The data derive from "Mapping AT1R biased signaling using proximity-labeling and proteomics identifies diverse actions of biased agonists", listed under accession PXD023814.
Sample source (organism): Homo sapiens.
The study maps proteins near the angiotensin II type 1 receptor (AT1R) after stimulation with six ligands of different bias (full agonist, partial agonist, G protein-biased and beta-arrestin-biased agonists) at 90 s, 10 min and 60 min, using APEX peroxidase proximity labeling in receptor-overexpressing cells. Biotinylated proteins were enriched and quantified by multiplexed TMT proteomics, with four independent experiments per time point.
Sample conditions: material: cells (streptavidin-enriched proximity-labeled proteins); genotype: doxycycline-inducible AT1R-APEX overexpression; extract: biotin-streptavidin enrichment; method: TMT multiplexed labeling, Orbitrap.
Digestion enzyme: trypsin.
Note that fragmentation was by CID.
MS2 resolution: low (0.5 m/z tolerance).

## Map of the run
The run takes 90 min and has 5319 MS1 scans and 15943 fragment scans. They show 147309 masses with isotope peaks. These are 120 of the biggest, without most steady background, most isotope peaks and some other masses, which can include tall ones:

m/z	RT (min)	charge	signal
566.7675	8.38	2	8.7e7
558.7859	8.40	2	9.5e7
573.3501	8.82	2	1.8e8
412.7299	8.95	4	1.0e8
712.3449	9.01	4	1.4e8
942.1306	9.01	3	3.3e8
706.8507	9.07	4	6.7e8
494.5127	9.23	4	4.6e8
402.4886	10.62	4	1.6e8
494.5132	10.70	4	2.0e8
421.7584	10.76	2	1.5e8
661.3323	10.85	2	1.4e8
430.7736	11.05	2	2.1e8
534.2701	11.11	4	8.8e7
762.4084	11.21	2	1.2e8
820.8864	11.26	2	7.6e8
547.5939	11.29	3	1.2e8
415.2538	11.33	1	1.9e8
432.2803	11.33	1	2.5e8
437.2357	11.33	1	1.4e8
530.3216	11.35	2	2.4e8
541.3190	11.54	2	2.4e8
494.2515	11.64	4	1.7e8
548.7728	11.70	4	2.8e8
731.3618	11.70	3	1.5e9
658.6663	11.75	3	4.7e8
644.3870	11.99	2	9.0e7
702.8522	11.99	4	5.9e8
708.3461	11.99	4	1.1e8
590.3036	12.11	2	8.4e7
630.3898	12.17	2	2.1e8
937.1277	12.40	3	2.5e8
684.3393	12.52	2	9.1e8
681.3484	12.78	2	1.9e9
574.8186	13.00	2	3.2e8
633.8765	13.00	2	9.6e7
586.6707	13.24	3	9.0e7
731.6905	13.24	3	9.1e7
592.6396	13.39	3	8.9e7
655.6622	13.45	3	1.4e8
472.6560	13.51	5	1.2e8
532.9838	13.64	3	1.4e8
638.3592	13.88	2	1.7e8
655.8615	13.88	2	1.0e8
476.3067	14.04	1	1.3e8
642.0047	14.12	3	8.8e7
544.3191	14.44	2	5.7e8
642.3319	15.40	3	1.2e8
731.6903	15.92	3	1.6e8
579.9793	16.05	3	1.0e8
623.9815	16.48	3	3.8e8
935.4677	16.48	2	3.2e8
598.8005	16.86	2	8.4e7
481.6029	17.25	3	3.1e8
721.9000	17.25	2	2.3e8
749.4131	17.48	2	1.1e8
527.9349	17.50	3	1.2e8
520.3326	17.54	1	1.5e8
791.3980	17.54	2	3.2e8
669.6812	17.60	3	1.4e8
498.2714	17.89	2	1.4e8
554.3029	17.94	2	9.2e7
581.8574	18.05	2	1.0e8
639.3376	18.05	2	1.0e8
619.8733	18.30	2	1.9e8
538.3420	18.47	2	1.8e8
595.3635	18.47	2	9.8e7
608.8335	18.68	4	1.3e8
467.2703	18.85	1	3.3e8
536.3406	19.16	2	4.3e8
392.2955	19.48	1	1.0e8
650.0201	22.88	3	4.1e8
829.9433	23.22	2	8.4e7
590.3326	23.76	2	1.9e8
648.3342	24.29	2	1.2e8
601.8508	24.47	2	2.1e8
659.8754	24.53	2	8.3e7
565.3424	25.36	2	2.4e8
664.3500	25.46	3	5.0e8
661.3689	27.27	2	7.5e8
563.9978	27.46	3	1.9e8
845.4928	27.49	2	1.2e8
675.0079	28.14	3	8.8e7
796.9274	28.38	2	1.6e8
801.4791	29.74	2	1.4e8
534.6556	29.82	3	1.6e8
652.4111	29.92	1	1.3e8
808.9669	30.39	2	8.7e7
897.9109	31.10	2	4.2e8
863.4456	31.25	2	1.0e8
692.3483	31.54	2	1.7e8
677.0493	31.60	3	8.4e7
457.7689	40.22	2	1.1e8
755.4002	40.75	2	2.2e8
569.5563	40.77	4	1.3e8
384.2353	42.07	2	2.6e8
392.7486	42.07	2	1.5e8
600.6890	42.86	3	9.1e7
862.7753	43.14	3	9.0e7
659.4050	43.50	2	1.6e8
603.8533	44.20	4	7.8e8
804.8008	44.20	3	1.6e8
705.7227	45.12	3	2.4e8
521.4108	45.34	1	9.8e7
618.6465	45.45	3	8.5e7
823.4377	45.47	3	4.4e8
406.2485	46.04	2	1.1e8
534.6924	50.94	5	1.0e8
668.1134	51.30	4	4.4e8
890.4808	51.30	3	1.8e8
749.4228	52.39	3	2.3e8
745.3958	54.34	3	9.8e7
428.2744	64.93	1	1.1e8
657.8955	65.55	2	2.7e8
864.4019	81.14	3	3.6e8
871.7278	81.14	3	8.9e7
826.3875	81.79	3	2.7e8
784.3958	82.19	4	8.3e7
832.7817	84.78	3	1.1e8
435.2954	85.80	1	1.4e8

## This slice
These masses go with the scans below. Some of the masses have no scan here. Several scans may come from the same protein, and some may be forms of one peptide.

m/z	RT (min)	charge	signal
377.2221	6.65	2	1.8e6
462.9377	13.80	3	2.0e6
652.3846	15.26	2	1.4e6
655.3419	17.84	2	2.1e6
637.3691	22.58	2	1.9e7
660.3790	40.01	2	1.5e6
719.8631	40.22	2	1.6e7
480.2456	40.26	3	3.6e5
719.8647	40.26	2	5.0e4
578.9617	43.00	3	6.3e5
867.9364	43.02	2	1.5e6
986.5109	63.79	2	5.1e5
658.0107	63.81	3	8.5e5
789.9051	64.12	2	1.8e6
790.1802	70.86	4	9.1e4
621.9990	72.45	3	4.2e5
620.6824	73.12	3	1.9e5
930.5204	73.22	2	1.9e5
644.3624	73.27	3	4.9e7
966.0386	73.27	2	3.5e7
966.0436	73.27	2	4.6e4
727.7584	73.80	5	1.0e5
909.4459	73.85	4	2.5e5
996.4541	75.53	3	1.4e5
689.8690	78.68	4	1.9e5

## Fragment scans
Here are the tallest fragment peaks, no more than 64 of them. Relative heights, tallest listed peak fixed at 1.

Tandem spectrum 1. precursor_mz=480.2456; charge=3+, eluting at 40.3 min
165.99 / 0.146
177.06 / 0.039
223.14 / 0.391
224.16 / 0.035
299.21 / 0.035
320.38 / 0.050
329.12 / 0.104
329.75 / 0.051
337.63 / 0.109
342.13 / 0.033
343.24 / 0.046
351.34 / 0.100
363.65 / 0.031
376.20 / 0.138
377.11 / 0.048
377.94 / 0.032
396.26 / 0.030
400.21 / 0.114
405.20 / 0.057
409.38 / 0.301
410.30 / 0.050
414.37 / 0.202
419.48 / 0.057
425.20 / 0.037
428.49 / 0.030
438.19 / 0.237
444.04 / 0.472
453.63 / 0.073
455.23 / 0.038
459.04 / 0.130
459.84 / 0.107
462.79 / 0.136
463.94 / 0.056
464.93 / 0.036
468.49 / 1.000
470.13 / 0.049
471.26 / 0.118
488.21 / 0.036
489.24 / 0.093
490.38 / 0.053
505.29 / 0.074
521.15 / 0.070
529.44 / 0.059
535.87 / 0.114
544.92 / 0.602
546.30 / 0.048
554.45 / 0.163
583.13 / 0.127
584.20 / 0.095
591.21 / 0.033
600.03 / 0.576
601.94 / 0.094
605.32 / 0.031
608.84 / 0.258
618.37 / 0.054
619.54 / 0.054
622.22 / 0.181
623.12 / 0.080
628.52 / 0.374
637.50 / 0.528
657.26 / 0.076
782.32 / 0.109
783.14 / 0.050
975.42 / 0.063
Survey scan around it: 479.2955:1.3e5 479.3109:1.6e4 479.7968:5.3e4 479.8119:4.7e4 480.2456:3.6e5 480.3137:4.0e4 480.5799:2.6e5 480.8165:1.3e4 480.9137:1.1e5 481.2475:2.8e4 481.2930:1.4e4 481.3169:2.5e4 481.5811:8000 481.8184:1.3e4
Peak annotations: [(165.99, "y1 +F"), (223.14, "y2 +G"), (351.34, "y3 +Q"), (521.15, "y5 +GL"), (622.22, "y6 +T"), (782.32, "y7 +C[+57.0215]"), (343.24, "b1 +[+229.1629]-L"), (414.37, "b2 +A"), (529.44, "b3 +D"), (657.26, "b4 +Q"), (329.12, "b4^2"), (409.38, "b5^2 +C[+57.0215]"), (975.42, "b7 +TG"), (488.21, "b7^2"), (544.92, "b8^2 +L"), (608.84, "b9^2 +Q"), (637.50, "b10^2 +G"), (396.26, "b2-H2O"), (400.21, "b5-H2O^2"), (535.87, "b8-H2O^2"), (600.03, "b9-H2O^2"), (628.52, "b10-H2O^2"), (623.12, "y6 M+1"), (783.14, "y7 M+1")]
Call: [+229.1629]-LADQC[+57.0215]TGLQGF
Assignment confidence: 90%
Source protein: Tubulin alpha-1B chain (TUBA1B, P68363) (or a close relative)

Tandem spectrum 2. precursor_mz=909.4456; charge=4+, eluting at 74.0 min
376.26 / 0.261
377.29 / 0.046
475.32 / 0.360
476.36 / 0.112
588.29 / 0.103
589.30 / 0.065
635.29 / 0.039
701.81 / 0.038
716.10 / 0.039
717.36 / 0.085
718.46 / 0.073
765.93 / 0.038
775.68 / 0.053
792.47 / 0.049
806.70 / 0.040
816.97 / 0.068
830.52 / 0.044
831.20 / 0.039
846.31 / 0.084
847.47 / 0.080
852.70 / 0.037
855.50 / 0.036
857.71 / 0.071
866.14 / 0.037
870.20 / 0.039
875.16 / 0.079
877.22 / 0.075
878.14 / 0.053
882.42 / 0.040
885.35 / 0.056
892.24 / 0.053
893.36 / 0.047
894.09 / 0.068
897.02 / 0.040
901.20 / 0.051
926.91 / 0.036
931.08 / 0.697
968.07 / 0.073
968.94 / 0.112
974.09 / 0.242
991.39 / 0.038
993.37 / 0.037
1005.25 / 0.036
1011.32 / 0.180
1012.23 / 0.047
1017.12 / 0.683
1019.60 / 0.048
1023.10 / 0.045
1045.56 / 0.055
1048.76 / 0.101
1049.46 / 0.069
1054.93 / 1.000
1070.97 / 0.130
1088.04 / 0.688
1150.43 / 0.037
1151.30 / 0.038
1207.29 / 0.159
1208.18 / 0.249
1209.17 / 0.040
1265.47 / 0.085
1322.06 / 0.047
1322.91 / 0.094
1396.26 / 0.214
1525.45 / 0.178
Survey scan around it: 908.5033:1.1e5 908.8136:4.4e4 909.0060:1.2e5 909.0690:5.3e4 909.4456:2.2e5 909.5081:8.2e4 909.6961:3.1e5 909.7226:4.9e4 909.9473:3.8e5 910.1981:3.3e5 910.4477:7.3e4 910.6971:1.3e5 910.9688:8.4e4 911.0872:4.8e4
Peak annotations: [(376.26, "y1 +K[+229.1629]"), (475.32, "y2 +V"), (588.29, "y3 +I"), (717.36, "y4 +E"), (846.31, "y5 +E"), (993.37, "y6 +F"), (1017.12, "y14^2"), (901.20, "b6"), (1070.97, "b17^2"), (1150.43, "b18^2 +C[+57.0215]"), (1207.29, "b19^2 +I"), (377.29, "y1 M+1"), (476.36, "y2 M+1")]
Call: [+229.1629]-VSPDLC[+57.0215]NEDGLTALHQC[+57.0215]C[+57.0215]IDNFEEIVK[+229.1629]
Assignment confidence: 99%
Source protein: Protein phosphatase 1 regulatory inhibitor subunit 16B (PPP1R16B, Q96T49)

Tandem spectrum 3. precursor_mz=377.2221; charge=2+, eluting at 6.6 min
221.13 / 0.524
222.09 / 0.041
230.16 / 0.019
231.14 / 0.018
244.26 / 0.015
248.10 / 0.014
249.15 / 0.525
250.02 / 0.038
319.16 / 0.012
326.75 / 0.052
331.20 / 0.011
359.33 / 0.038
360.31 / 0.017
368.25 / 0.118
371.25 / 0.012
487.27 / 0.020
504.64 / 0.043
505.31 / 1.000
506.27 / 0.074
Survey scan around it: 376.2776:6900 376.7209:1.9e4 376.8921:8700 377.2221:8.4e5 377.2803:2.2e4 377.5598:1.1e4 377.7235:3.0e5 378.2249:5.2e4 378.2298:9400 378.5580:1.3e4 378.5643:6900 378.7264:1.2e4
Peak annotations: -
Call: no reliable match

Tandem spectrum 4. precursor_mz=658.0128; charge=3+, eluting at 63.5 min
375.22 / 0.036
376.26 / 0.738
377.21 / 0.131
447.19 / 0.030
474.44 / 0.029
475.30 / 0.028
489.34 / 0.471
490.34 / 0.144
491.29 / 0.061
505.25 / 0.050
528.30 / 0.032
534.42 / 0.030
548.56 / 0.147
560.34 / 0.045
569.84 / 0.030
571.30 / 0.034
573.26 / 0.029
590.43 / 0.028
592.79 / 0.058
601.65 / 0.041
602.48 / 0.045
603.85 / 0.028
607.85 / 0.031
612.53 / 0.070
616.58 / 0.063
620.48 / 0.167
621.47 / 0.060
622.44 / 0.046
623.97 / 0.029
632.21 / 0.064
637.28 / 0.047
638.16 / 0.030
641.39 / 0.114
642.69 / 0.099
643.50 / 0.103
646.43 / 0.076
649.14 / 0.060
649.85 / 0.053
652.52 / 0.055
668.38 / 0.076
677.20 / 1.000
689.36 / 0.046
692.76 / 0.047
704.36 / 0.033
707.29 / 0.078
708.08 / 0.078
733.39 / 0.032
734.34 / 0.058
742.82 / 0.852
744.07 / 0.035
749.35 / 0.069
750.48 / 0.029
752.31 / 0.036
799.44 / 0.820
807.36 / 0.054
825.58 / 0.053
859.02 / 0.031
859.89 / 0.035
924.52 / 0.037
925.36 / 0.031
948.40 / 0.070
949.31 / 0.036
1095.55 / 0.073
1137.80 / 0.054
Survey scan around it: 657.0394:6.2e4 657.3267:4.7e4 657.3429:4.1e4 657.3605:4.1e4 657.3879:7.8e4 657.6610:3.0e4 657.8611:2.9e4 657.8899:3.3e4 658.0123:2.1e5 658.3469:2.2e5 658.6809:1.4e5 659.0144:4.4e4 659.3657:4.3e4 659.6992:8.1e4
Peak annotations: [(376.26, "y1 +K[+229.1629]"), (489.34, "y2 +I"), (620.48, "y3 +M"), (749.35, "y4 +E"), (704.36, "b4"), (948.40, "b6 +ED"), (1095.55, "b7 +F"), (548.56, "b7^2"), (677.20, "b9^2 +QE"), (742.82, "b10^2 +M"), (377.21, "y1 M+1"), (490.34, "y2 M+1"), (621.47, "y3 M+1"), (750.48, "y4 M+1"), (949.31, "b6 M+1")]
Call: [+229.1629]-PFTEEDFQEMIK[+229.1629]
Assignment confidence: 90%
Source protein: MAGUK p55 subfamily member 7 (MPP7, Q5T2T1)

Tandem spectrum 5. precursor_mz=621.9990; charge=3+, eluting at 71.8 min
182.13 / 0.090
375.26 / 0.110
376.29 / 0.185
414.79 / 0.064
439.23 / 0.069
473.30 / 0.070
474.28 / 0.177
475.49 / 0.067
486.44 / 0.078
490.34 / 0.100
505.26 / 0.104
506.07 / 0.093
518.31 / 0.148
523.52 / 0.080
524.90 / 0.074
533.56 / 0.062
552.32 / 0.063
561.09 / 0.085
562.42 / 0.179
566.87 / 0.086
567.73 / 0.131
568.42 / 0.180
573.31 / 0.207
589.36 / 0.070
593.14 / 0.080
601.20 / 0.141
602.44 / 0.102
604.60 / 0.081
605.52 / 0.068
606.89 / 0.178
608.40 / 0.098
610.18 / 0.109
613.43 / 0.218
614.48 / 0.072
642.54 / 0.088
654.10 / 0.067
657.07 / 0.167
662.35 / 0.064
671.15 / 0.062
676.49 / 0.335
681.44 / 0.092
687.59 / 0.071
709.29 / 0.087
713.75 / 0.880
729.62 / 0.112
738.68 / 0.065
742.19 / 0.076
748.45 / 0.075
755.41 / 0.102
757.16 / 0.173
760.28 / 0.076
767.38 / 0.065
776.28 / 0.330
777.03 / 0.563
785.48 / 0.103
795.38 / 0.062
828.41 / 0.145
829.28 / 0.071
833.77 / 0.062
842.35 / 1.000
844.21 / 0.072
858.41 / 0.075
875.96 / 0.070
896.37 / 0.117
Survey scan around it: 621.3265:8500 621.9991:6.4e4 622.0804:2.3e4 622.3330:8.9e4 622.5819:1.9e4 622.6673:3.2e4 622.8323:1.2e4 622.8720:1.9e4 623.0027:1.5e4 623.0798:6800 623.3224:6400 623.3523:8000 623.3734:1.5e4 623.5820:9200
Peak annotations: [(182.13, "y1 +Y"), (439.23, "y4 +SGL"), (552.32, "y5 +I"), (601.20, "b3 +[+229.1629]-ELE"), (828.41, "b5 +QV"), (657.07, "b9^2"), (713.75, "b10^2 +I"), (757.16, "b11^2 +S"), (785.48, "b12^2 +G"), (842.35, "b13^2 +L"), (858.41, "y8-H2O"), (776.28, "b12-H2O^2"), (573.31, "a3"), (829.28, "b5 M+1")]
Call: [+229.1629]-ELEQVC[+57.0215]NPIISGLY
Assignment confidence: 75%
Source protein: Heat shock 70 kDa protein 1A (HSPA1A, P0DMV8), if the peptide is right

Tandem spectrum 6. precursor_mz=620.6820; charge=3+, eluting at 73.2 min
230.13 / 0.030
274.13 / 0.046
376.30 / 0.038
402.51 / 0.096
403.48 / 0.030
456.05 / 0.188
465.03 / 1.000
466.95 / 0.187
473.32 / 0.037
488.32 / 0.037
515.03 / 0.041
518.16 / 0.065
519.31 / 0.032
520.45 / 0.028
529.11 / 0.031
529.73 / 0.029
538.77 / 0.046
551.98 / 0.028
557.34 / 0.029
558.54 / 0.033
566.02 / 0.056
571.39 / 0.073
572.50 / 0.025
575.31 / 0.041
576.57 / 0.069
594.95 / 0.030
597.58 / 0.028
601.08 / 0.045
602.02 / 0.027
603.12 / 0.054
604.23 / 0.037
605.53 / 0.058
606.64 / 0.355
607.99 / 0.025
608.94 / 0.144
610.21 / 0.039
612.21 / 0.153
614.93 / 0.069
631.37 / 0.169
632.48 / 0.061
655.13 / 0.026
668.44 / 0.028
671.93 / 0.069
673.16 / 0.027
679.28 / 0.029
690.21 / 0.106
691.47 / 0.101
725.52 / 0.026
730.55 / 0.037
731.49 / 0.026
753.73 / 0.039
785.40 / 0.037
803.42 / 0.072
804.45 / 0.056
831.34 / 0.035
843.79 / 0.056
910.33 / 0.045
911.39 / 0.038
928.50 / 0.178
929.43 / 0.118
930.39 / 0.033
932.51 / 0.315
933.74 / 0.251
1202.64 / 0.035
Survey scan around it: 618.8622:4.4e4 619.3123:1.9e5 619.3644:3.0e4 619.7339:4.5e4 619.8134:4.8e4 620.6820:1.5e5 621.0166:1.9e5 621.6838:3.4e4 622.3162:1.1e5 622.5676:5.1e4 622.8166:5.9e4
Peak annotations: [(274.13, "y2 +VR"), (518.16, "y4 +DE"), (631.37, "y5 +I"), (831.34, "y7 +TV"), (928.50, "y8 +P"), (465.03, "y8^2"), (575.31, "b3 +[+229.1629]-VFV"), (690.21, "b4 +D"), (803.42, "b5 +L"), (402.51, "b5^2"), (932.51, "b6 +E"), (466.95, "b6^2"), (671.93, "b10^2"), (606.64, "b9-H2O^2"), (456.05, "y8-H2O^2 or y8-NH3^2"), (632.48, "y5 M+1"), (929.43, "y8 M+1")]
Call: [+229.1629]-VFVDLEPTVIDEVR
Assignment confidence: 99%
Source protein: Tubulin alpha-1B chain (TUBA1B, P68363) (or a close relative)

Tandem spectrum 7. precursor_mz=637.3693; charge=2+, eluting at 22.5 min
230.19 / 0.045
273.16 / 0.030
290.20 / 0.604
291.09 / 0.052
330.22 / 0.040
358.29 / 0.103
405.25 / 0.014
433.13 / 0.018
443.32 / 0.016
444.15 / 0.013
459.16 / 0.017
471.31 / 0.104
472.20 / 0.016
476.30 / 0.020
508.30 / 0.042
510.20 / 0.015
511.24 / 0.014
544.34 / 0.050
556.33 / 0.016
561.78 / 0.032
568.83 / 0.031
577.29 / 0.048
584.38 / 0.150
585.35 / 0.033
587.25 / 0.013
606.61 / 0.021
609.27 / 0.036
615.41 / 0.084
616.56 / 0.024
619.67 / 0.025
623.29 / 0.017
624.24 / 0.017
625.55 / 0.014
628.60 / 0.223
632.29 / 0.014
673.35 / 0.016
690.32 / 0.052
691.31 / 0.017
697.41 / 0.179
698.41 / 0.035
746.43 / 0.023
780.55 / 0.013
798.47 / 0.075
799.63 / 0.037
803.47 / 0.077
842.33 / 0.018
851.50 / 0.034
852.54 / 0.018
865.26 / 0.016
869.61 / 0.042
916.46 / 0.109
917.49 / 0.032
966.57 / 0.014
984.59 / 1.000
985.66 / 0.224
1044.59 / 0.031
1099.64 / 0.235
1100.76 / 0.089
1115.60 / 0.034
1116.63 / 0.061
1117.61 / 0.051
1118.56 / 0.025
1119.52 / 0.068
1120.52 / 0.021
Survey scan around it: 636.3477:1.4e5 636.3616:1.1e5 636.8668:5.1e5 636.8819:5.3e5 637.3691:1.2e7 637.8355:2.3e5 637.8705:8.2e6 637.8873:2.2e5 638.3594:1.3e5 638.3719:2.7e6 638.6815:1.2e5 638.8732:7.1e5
Peak annotations: [(290.20, "y2 +DR"), (577.29, "y5 +TAD"), (690.32, "y6 +L"), (803.47, "y7 +L"), (916.46, "y8 +L"), (358.29, "b1 +[+229.1629]-Q"), (471.31, "b2 +L"), (584.38, "b3 +L"), (697.41, "b4 +L"), (798.47, "b5 +T"), (869.61, "b6 +A"), (984.59, "b7 +D"), (1099.64, "b8 +D"), (273.16, "y2-NH3"), (851.50, "b6-H2O"), (330.22, "a1"), (628.60, "parent-H2O^2"), (472.20, "b2 M+1"), (585.35, "b3 M+1"), (691.31, "y6 M+1"), (698.41, "b4 M+1"), (799.63, "b5 M+1"), (917.49, "y8 M+1"), (985.66, "b7 M+1"), (1100.76, "b8 M+1")]
Call: [+229.1629]-QLLLTADDR
Assignment confidence: 99%
Source protein: Fructose-bisphosphate aldolase A (ALDOA, P04075)

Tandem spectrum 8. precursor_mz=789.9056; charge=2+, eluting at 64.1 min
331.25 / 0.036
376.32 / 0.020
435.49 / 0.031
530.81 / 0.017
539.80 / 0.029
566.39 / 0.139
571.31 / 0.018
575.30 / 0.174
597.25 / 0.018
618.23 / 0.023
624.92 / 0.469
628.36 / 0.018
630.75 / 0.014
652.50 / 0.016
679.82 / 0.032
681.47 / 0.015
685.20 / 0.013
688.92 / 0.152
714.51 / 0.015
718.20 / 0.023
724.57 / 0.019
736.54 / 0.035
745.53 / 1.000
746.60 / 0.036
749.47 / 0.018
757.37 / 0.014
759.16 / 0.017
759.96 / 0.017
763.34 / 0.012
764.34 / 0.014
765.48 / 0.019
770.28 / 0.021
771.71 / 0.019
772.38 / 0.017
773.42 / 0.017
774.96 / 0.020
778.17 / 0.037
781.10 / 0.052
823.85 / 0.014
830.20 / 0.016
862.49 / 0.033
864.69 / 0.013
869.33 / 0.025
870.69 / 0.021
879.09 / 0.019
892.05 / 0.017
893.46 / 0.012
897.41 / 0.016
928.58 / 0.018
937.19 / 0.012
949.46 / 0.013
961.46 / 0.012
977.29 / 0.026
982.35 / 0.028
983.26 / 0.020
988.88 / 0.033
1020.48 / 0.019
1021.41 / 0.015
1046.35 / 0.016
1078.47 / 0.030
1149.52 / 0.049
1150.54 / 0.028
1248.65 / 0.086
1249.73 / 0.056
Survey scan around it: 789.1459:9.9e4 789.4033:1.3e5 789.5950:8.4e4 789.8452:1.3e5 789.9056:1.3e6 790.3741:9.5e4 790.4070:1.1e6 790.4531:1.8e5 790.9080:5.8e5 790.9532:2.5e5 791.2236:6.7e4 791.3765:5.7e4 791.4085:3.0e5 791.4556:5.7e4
Peak annotations: [(331.25, "y3 +QLA"), (618.23, "b3 +[+229.1629]-LDC[+57.0215]"), (862.49, "b5 +PF"), (977.29, "b6 +D"), (1078.47, "b7 +T"), (1149.52, "b8 +A"), (1248.65, "b9 +V"), (781.10, "parent-H2O^2"), (1150.54, "b8 M+1"), (1249.73, "b9 M+1")]
Call: [+229.1629]-LDC[+57.0215]PFDTAVQLA
Assignment confidence: 90%
Source protein: Band 4.1-like protein 5 (EPB41L5, Q9HCM4)

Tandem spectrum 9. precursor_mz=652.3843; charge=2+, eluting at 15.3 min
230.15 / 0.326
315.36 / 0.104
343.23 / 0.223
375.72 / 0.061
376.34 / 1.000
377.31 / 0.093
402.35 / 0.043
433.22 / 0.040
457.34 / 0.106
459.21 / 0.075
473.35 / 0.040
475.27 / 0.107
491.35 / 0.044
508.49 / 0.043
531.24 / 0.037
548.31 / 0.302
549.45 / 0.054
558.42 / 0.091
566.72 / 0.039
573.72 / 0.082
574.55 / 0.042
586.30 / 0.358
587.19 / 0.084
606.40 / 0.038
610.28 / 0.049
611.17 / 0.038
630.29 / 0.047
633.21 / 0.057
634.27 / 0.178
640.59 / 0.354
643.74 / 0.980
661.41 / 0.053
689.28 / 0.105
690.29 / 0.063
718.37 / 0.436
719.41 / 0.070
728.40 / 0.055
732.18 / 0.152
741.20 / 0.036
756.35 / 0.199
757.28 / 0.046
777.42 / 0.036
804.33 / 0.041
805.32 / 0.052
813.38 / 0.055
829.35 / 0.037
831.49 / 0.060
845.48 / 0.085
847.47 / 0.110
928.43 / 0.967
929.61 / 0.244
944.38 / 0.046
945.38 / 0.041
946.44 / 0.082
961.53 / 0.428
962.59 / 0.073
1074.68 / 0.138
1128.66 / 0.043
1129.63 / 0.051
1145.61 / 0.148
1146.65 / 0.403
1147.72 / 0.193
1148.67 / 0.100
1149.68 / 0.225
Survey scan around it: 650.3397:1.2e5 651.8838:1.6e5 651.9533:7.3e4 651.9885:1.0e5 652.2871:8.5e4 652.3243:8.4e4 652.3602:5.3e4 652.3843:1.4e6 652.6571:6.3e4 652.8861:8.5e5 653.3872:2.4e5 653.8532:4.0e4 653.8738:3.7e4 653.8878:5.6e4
Peak annotations: [(376.34, "y1 +K[+229.1629]"), (491.35, "y2 +D"), (548.31, "y3 +G"), (661.41, "y4 +I"), (718.37, "y5 +G"), (847.47, "y6 +E"), (961.53, "y7 +N"), (343.23, "b1 +[+229.1629]-I"), (457.34, "b2 +N"), (586.30, "b3 +E"), (756.35, "b5 +GI"), (813.38, "b6 +G"), (928.43, "b7 +D"), (473.35, "y2-H2O"), (531.24, "y3-NH3"), (829.35, "y6-H2O"), (944.38, "y7-NH3"), (315.36, "a1"), (558.42, "a3"), (728.40, "a5"), (643.74, "parent-H2O^2"), (377.31, "y1 M+1"), (549.45, "y3 M+1"), (587.19, "b3 M+1"), (719.41, "y5 M+1"), (757.28, "b5 M+1"), (929.61, "b7 M+1"), (962.59, "y7 M+1")]
Call: [+229.1629]-INEGIGDK[+229.1629]
Assignment confidence: 99%
Source protein: ATP-dependent translocase ABCB1 (ABCB1, P08183)

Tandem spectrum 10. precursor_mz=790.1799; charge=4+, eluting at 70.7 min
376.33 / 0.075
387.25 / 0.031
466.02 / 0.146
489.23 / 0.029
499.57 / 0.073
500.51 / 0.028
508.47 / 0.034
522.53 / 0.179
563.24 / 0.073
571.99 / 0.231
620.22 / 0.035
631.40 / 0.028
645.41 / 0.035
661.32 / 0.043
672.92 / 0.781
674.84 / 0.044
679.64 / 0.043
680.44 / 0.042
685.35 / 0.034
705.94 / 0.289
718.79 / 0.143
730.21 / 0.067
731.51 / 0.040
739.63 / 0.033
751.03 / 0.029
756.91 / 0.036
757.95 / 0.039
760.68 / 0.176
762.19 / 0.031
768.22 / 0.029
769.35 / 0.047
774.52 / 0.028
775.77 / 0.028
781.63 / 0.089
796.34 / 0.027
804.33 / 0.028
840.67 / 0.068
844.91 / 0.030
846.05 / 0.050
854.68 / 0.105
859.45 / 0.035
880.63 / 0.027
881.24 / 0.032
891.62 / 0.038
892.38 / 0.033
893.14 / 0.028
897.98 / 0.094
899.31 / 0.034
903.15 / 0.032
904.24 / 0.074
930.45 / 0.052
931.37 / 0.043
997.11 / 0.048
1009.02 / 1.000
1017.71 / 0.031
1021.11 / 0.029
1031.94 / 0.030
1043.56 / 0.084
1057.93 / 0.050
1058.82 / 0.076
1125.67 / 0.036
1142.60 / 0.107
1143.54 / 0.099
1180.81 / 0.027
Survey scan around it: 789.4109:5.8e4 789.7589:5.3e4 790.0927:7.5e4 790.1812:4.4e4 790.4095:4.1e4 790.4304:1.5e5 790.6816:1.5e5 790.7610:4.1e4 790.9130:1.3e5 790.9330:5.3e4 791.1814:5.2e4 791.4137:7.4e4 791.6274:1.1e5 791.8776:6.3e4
Peak annotations: [(376.33, "y1 +K[+229.1629]"), (489.23, "y2 +L"), (1009.02, "y16^2"), (672.92, "y16^3"), (705.94, "y17^3 +V"), (631.40, "b3 +[+229.1629]-IC[+57.0215]Q"), (930.45, "b6 +QNG"), (466.02, "b6^2"), (1043.56, "b7 +I"), (522.53, "b7^2"), (1142.60, "b8 +V"), (571.99, "b8^2")]
Call: [+229.1629]-IC[+57.0215]QQNGIVPIVEPEILPDGDHDLK[+229.1629]
Assignment confidence: 90%
Source protein: Fructose-bisphosphate aldolase A (ALDOA, P04075) (or a close relative)

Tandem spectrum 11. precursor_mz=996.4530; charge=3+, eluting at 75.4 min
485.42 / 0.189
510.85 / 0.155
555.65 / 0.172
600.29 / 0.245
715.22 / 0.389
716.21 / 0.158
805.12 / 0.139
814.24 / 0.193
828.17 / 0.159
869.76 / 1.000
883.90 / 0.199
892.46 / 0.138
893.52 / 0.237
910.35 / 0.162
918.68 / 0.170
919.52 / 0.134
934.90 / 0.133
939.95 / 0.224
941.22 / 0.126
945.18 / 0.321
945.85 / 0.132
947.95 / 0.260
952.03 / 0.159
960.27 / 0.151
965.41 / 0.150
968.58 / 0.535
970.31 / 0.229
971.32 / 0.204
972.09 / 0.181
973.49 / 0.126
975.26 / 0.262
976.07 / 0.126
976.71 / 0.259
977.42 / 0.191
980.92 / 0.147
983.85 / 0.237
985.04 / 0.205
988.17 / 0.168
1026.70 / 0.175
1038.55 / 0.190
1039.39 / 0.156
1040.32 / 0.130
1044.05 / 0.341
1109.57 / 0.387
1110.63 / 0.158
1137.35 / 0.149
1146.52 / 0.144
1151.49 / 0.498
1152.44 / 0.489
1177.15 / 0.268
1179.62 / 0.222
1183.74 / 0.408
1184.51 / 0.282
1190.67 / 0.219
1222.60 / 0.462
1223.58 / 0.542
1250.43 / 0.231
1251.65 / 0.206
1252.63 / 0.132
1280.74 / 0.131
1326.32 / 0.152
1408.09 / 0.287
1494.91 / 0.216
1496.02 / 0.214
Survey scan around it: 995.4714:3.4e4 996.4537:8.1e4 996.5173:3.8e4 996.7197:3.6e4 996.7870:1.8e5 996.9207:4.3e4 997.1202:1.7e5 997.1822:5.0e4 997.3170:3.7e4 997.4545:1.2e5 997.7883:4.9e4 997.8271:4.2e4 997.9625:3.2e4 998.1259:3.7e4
Peak annotations: [(600.29, "y4"), (715.22, "y5 +D"), (1151.49, "y8 +YC[+57.0215]L"), (1250.43, "y9 +V"), (939.95, "y15^2"), (1038.55, "b7"), (1109.57, "b8 +A"), (1222.60, "b9 +L"), (805.12, "b13^2"), (869.76, "b14^2 +E"), (1137.35, "b18^2"), (716.21, "y5 M+1"), (1039.39, "b7 M+1"), (1110.63, "b8 M+1")]
Call: [+229.1629]-C[+57.0215]IGDESFALGSQNEVYC[+57.0215]LDDFYR
Assignment confidence: 99%
Source protein: Filamin-binding LIM protein 1 (FBLIM1, Q8WUP2)

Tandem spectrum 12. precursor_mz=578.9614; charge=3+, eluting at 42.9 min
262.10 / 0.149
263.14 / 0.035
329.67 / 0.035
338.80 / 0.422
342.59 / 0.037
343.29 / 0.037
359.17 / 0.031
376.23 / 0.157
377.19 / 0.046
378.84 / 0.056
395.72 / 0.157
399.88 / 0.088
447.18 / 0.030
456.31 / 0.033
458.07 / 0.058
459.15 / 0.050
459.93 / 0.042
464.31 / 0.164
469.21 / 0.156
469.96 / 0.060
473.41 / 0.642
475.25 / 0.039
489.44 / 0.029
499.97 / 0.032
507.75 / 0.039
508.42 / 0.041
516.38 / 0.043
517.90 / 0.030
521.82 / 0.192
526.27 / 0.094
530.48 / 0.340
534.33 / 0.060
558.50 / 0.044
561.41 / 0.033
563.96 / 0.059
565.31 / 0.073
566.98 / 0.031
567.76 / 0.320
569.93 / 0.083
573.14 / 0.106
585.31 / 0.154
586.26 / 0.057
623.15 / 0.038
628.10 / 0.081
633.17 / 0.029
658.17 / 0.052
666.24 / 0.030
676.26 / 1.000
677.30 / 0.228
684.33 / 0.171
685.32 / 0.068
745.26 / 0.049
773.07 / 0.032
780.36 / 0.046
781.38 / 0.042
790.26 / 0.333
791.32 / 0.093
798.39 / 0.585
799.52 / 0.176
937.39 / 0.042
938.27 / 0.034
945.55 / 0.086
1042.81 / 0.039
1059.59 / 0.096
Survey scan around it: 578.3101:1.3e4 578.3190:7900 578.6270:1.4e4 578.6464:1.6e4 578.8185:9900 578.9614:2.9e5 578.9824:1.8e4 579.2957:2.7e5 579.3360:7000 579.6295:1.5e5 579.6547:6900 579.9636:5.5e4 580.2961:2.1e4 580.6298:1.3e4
Peak annotations: [(676.26, "y5"), (338.80, "y5^2"), (790.26, "y6 +N"), (395.72, "y6^2"), (937.39, "y7 +F"), (469.21, "y7^2"), (526.27, "y8^2 +N"), (343.29, "b1 +[+229.1629]-I"), (456.31, "b2 +L"), (585.31, "b3 +E"), (684.33, "b4 +V"), (798.39, "b5 +N"), (399.88, "b5^2"), (945.55, "b6 +F"), (473.41, "b6^2"), (1059.59, "b7 +N"), (530.48, "b7^2"), (447.18, "y3-NH3"), (569.93, "b8-H2O^2"), (464.31, "y3 or b6-H2O^2"), (573.14, "parent-H2O^3"), (586.26, "b3 M+1"), (677.30, "y5 M+1"), (685.32, "b4 M+1"), (791.32, "y6 M+1"), (799.52, "b5 M+1")]
Call: [+229.1629]-ILEVNFNPDC[+57.0215]ER
Assignment confidence: 99%
Source protein: Tubulin--tyrosine ligase-like protein 12 (TTLL12, Q14166)

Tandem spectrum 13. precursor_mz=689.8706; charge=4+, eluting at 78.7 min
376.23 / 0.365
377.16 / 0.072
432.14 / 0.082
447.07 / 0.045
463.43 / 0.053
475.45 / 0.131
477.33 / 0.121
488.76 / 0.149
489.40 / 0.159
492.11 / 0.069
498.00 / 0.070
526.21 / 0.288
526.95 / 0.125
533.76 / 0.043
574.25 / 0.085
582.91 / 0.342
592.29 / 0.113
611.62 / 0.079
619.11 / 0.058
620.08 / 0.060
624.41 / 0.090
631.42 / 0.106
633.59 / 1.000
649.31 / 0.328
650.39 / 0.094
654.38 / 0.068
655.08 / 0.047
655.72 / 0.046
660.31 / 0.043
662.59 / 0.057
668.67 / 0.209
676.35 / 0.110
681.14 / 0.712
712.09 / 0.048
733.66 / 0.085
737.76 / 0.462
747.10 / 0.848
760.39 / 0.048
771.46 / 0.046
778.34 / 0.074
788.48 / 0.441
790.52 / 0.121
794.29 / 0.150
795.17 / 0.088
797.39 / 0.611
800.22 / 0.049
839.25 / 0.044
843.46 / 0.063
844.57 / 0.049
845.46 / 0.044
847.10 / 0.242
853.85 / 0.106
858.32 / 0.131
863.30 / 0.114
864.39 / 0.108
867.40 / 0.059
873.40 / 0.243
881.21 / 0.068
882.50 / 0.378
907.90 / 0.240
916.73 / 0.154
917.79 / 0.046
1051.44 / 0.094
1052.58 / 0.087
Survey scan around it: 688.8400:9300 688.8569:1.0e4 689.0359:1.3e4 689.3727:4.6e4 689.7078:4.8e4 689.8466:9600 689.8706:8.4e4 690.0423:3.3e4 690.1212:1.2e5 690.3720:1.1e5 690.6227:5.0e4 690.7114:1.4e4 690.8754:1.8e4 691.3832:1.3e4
Peak annotations: [(376.23, "y1 +K[+229.1629]"), (477.33, "y2 +T"), (592.29, "y3 +D"), (649.31, "y4 +G"), (778.34, "y5 +E"), (797.39, "y13^2"), (853.85, "y14^2 +L"), (794.29, "b5"), (881.21, "b6 +S"), (1051.44, "b8 +LG"), (582.91, "b9^2 +L"), (916.73, "b16^2"), (574.25, "y3-H2O"), (760.39, "y5-H2O"), (863.30, "b6-H2O"), (631.42, "b4 or y4-H2O"), (377.16, "y1 M+1"), (650.39, "y4 M+1"), (795.17, "b5 M+1")]
Call: [+229.1629]-DGNDYSLGLTPTGVLVFEGDTK[+229.1629]
Assignment confidence: 90%
Source protein: Band 4.1-like protein 5 (EPB41L5, Q9HCM4)

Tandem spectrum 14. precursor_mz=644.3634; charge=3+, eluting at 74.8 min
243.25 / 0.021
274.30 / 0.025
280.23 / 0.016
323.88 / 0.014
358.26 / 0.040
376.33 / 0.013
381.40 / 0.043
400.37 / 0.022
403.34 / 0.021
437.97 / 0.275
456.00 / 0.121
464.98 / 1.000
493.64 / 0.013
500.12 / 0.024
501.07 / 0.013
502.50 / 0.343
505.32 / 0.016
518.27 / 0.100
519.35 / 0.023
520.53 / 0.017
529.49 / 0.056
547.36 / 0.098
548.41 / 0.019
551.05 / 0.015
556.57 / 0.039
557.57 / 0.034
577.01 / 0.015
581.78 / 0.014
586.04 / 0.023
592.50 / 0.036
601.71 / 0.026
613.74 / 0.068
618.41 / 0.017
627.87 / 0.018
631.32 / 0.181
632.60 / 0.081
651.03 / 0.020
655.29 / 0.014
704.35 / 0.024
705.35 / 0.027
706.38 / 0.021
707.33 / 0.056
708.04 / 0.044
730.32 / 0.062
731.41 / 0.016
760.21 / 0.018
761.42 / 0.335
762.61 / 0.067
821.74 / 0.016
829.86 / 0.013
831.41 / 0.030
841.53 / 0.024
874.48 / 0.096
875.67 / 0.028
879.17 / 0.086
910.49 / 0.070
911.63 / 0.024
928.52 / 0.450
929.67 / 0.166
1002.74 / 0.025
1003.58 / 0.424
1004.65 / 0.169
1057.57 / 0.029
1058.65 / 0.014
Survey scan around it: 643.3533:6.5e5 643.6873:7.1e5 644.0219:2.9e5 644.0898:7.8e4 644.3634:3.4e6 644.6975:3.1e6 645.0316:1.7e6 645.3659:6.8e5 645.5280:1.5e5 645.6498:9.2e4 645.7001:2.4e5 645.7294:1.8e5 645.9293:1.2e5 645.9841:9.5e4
Relative to scan 6, the neutral mass is about 71.04 Da heavier. Shared peaks include that scan's y4, y5, y7, y8 and y8^2. Moved by the same mass, divided by the ion's charge: scan 6's b4 to 761.42 (b5 here), b5 to 874.48 (b6 here), b5^2 to 437.97 (b6^2 here), b6 to 1003.58 (b7 here), b6^2 to 502.50 (b7^2 here).
Peak annotations: [(403.34, "y3 +EVR"), (518.27, "y4 +D"), (631.32, "y5 +I"), (730.32, "y6 +V"), (831.41, "y7 +T"), (928.52, "y8 +P"), (464.98, "y8^2"), (1057.57, "y9 +E"), (586.04, "y10^2 +L"), (400.37, "b2 +[+229.1629]-AV"), (547.36, "b3 +F"), (761.42, "b5 +VD"), (874.48, "b6 +L"), (437.97, "b6^2"), (1003.58, "b7 +E"), (502.50, "b7^2"), (707.33, "b11^2"), (879.17, "b14^2 +DEV"), (910.49, "y8-H2O"), (456.00, "y8-H2O^2"), (592.50, "b9-H2O^2"), (548.41, "b3 M+1"), (731.41, "y6 M+1"), (762.61, "b5 M+1"), (875.67, "b6 M+1"), (911.63, "y8-H2O M+1"), (929.67, "y8 M+1"), (1004.65, "b7 M+1"), (1058.65, "y9 M+1")]
Call: [+229.1629]-AVFVDLEPTVIDEVR
Assignment confidence: 99%
Source protein: Tubulin alpha-1B chain (TUBA1B, P68363) (or a close relative)

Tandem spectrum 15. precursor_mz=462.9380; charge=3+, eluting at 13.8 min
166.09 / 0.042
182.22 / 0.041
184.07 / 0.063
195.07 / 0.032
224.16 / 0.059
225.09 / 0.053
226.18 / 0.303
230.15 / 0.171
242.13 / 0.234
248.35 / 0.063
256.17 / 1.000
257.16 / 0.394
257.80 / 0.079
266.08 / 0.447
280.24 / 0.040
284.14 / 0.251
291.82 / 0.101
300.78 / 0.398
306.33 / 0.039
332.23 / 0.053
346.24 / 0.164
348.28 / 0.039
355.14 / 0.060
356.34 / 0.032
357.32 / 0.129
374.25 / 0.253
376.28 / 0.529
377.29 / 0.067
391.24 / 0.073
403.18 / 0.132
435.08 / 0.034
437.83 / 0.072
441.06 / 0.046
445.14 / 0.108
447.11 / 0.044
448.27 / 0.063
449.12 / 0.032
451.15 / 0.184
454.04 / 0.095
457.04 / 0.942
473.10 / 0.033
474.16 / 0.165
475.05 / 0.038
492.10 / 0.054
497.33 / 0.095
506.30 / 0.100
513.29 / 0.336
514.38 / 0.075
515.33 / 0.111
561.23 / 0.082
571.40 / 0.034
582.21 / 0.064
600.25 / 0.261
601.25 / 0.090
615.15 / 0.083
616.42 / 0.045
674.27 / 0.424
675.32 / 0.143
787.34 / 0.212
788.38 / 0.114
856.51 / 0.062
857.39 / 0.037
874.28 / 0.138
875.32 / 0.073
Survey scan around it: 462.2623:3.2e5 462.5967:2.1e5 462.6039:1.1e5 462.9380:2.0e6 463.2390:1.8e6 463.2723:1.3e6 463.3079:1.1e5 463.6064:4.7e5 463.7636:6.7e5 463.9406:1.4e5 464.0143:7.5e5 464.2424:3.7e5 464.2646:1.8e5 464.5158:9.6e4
Peak annotations: [(376.28, "y1 +K[+229.1629]"), (513.29, "y2 +H"), (600.25, "y3 +S"), (300.78, "y3^2"), (357.32, "y4^2 +L"), (474.16, "b2 +[+229.1629]-ED"), (561.23, "b3 +S"), (674.27, "b4 +L"), (787.34, "b5 +L"), (874.28, "b6 +S"), (437.83, "b6^2"), (506.30, "b7^2 +H"), (497.33, "b7-H2O^2"), (377.29, "y1 M+1"), (475.05, "b2 M+1"), (514.38, "y2 M+1"), (601.25, "y3 M+1"), (675.32, "b4 M+1"), (788.38, "b5 M+1"), (875.32, "b6 M+1")]
Call: [+229.1629]-EDSLLSHK[+229.1629]
Assignment confidence: 99%
Source protein: Band 4.1-like protein 5 (EPB41L5, Q9HCM4)

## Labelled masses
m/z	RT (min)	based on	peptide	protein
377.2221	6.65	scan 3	unlabelled	-
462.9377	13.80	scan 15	[+229.1629]-EDSLLSHK[+229.1629]	EPB41L5
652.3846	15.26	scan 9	[+229.1629]-INEGIGDK[+229.1629]	ABCB1
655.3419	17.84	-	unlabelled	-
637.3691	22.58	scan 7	[+229.1629]-QLLLTADDR	ALDOA
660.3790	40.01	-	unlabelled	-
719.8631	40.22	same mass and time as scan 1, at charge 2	[+229.1629]-LADQC[+57.0215]TGLQGF	TUBA1B (or a close relative)
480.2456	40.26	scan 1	[+229.1629]-LADQC[+57.0215]TGLQGF	TUBA1B (or a close relative)
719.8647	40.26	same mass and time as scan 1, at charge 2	[+229.1629]-LADQC[+57.0215]TGLQGF	TUBA1B (or a close relative)
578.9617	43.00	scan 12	[+229.1629]-ILEVNFNPDC[+57.0215]ER	TTLL12
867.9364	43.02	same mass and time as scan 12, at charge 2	[+229.1629]-ILEVNFNPDC[+57.0215]ER	TTLL12
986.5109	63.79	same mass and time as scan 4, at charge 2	[+229.1629]-PFTEEDFQEMIK[+229.1629]	MPP7
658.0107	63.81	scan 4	[+229.1629]-PFTEEDFQEMIK[+229.1629]	MPP7
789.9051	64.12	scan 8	[+229.1629]-LDC[+57.0215]PFDTAVQLA	EPB41L5
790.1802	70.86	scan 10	[+229.1629]-IC[+57.0215]QQNGIVPIVEPEILPDGDHDLK[+229.1629]	ALDOA (or a close relative)
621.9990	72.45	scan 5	[+229.1629]-ELEQVC[+57.0215]NPIISGLY (uncertain)	HSPA1A, if the peptide is right
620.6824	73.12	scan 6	[+229.1629]-VFVDLEPTVIDEVR	TUBA1B (or a close relative)
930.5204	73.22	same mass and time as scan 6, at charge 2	[+229.1629]-VFVDLEPTVIDEVR	TUBA1B (or a close relative)
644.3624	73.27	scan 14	[+229.1629]-AVFVDLEPTVIDEVR	TUBA1B (or a close relative)
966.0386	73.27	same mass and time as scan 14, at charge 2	[+229.1629]-AVFVDLEPTVIDEVR	TUBA1B (or a close relative)
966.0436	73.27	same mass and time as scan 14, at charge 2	[+229.1629]-AVFVDLEPTVIDEVR	TUBA1B (or a close relative)
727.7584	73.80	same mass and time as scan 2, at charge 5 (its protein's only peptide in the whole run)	[+229.1629]-VSPDLC[+57.0215]NEDGLTALHQC[+57.0215]C[+57.0215]IDNFEEIVK[+229.1629]	PPP1R16B (rests on one peptide)
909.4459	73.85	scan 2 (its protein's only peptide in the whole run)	[+229.1629]-VSPDLC[+57.0215]NEDGLTALHQC[+57.0215]C[+57.0215]IDNFEEIVK[+229.1629]	PPP1R16B (rests on one peptide)
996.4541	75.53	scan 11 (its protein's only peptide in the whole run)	[+229.1629]-C[+57.0215]IGDESFALGSQNEVYC[+57.0215]LDDFYR	FBLIM1 (rests on one peptide)
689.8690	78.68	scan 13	[+229.1629]-DGNDYSLGLTPTGVLVFEGDTK[+229.1629]	EPB41L5

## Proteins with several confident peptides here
- Scans 1, 6 and 14: 3 peptides of Tubulin alpha-1B chain (TUBA1B, P68363). These scans cover residues 65-79 and 125-135 of its 451 residues. Each could also come from a close relative.
- Scans 7 and 10: 2 peptides of Fructose-bisphosphate aldolase A (ALDOA, P04075). These scans cover residues 61-69 and 177-200 of its 364 residues. 1 of the peptides could also come from a close relative.
- Scans 8, 13 and 15: 3 peptides of Band 4.1-like protein 5 (EPB41L5, Q9HCM4). These scans cover residues 152-163, 241-262 and 580-587 of its 733 residues.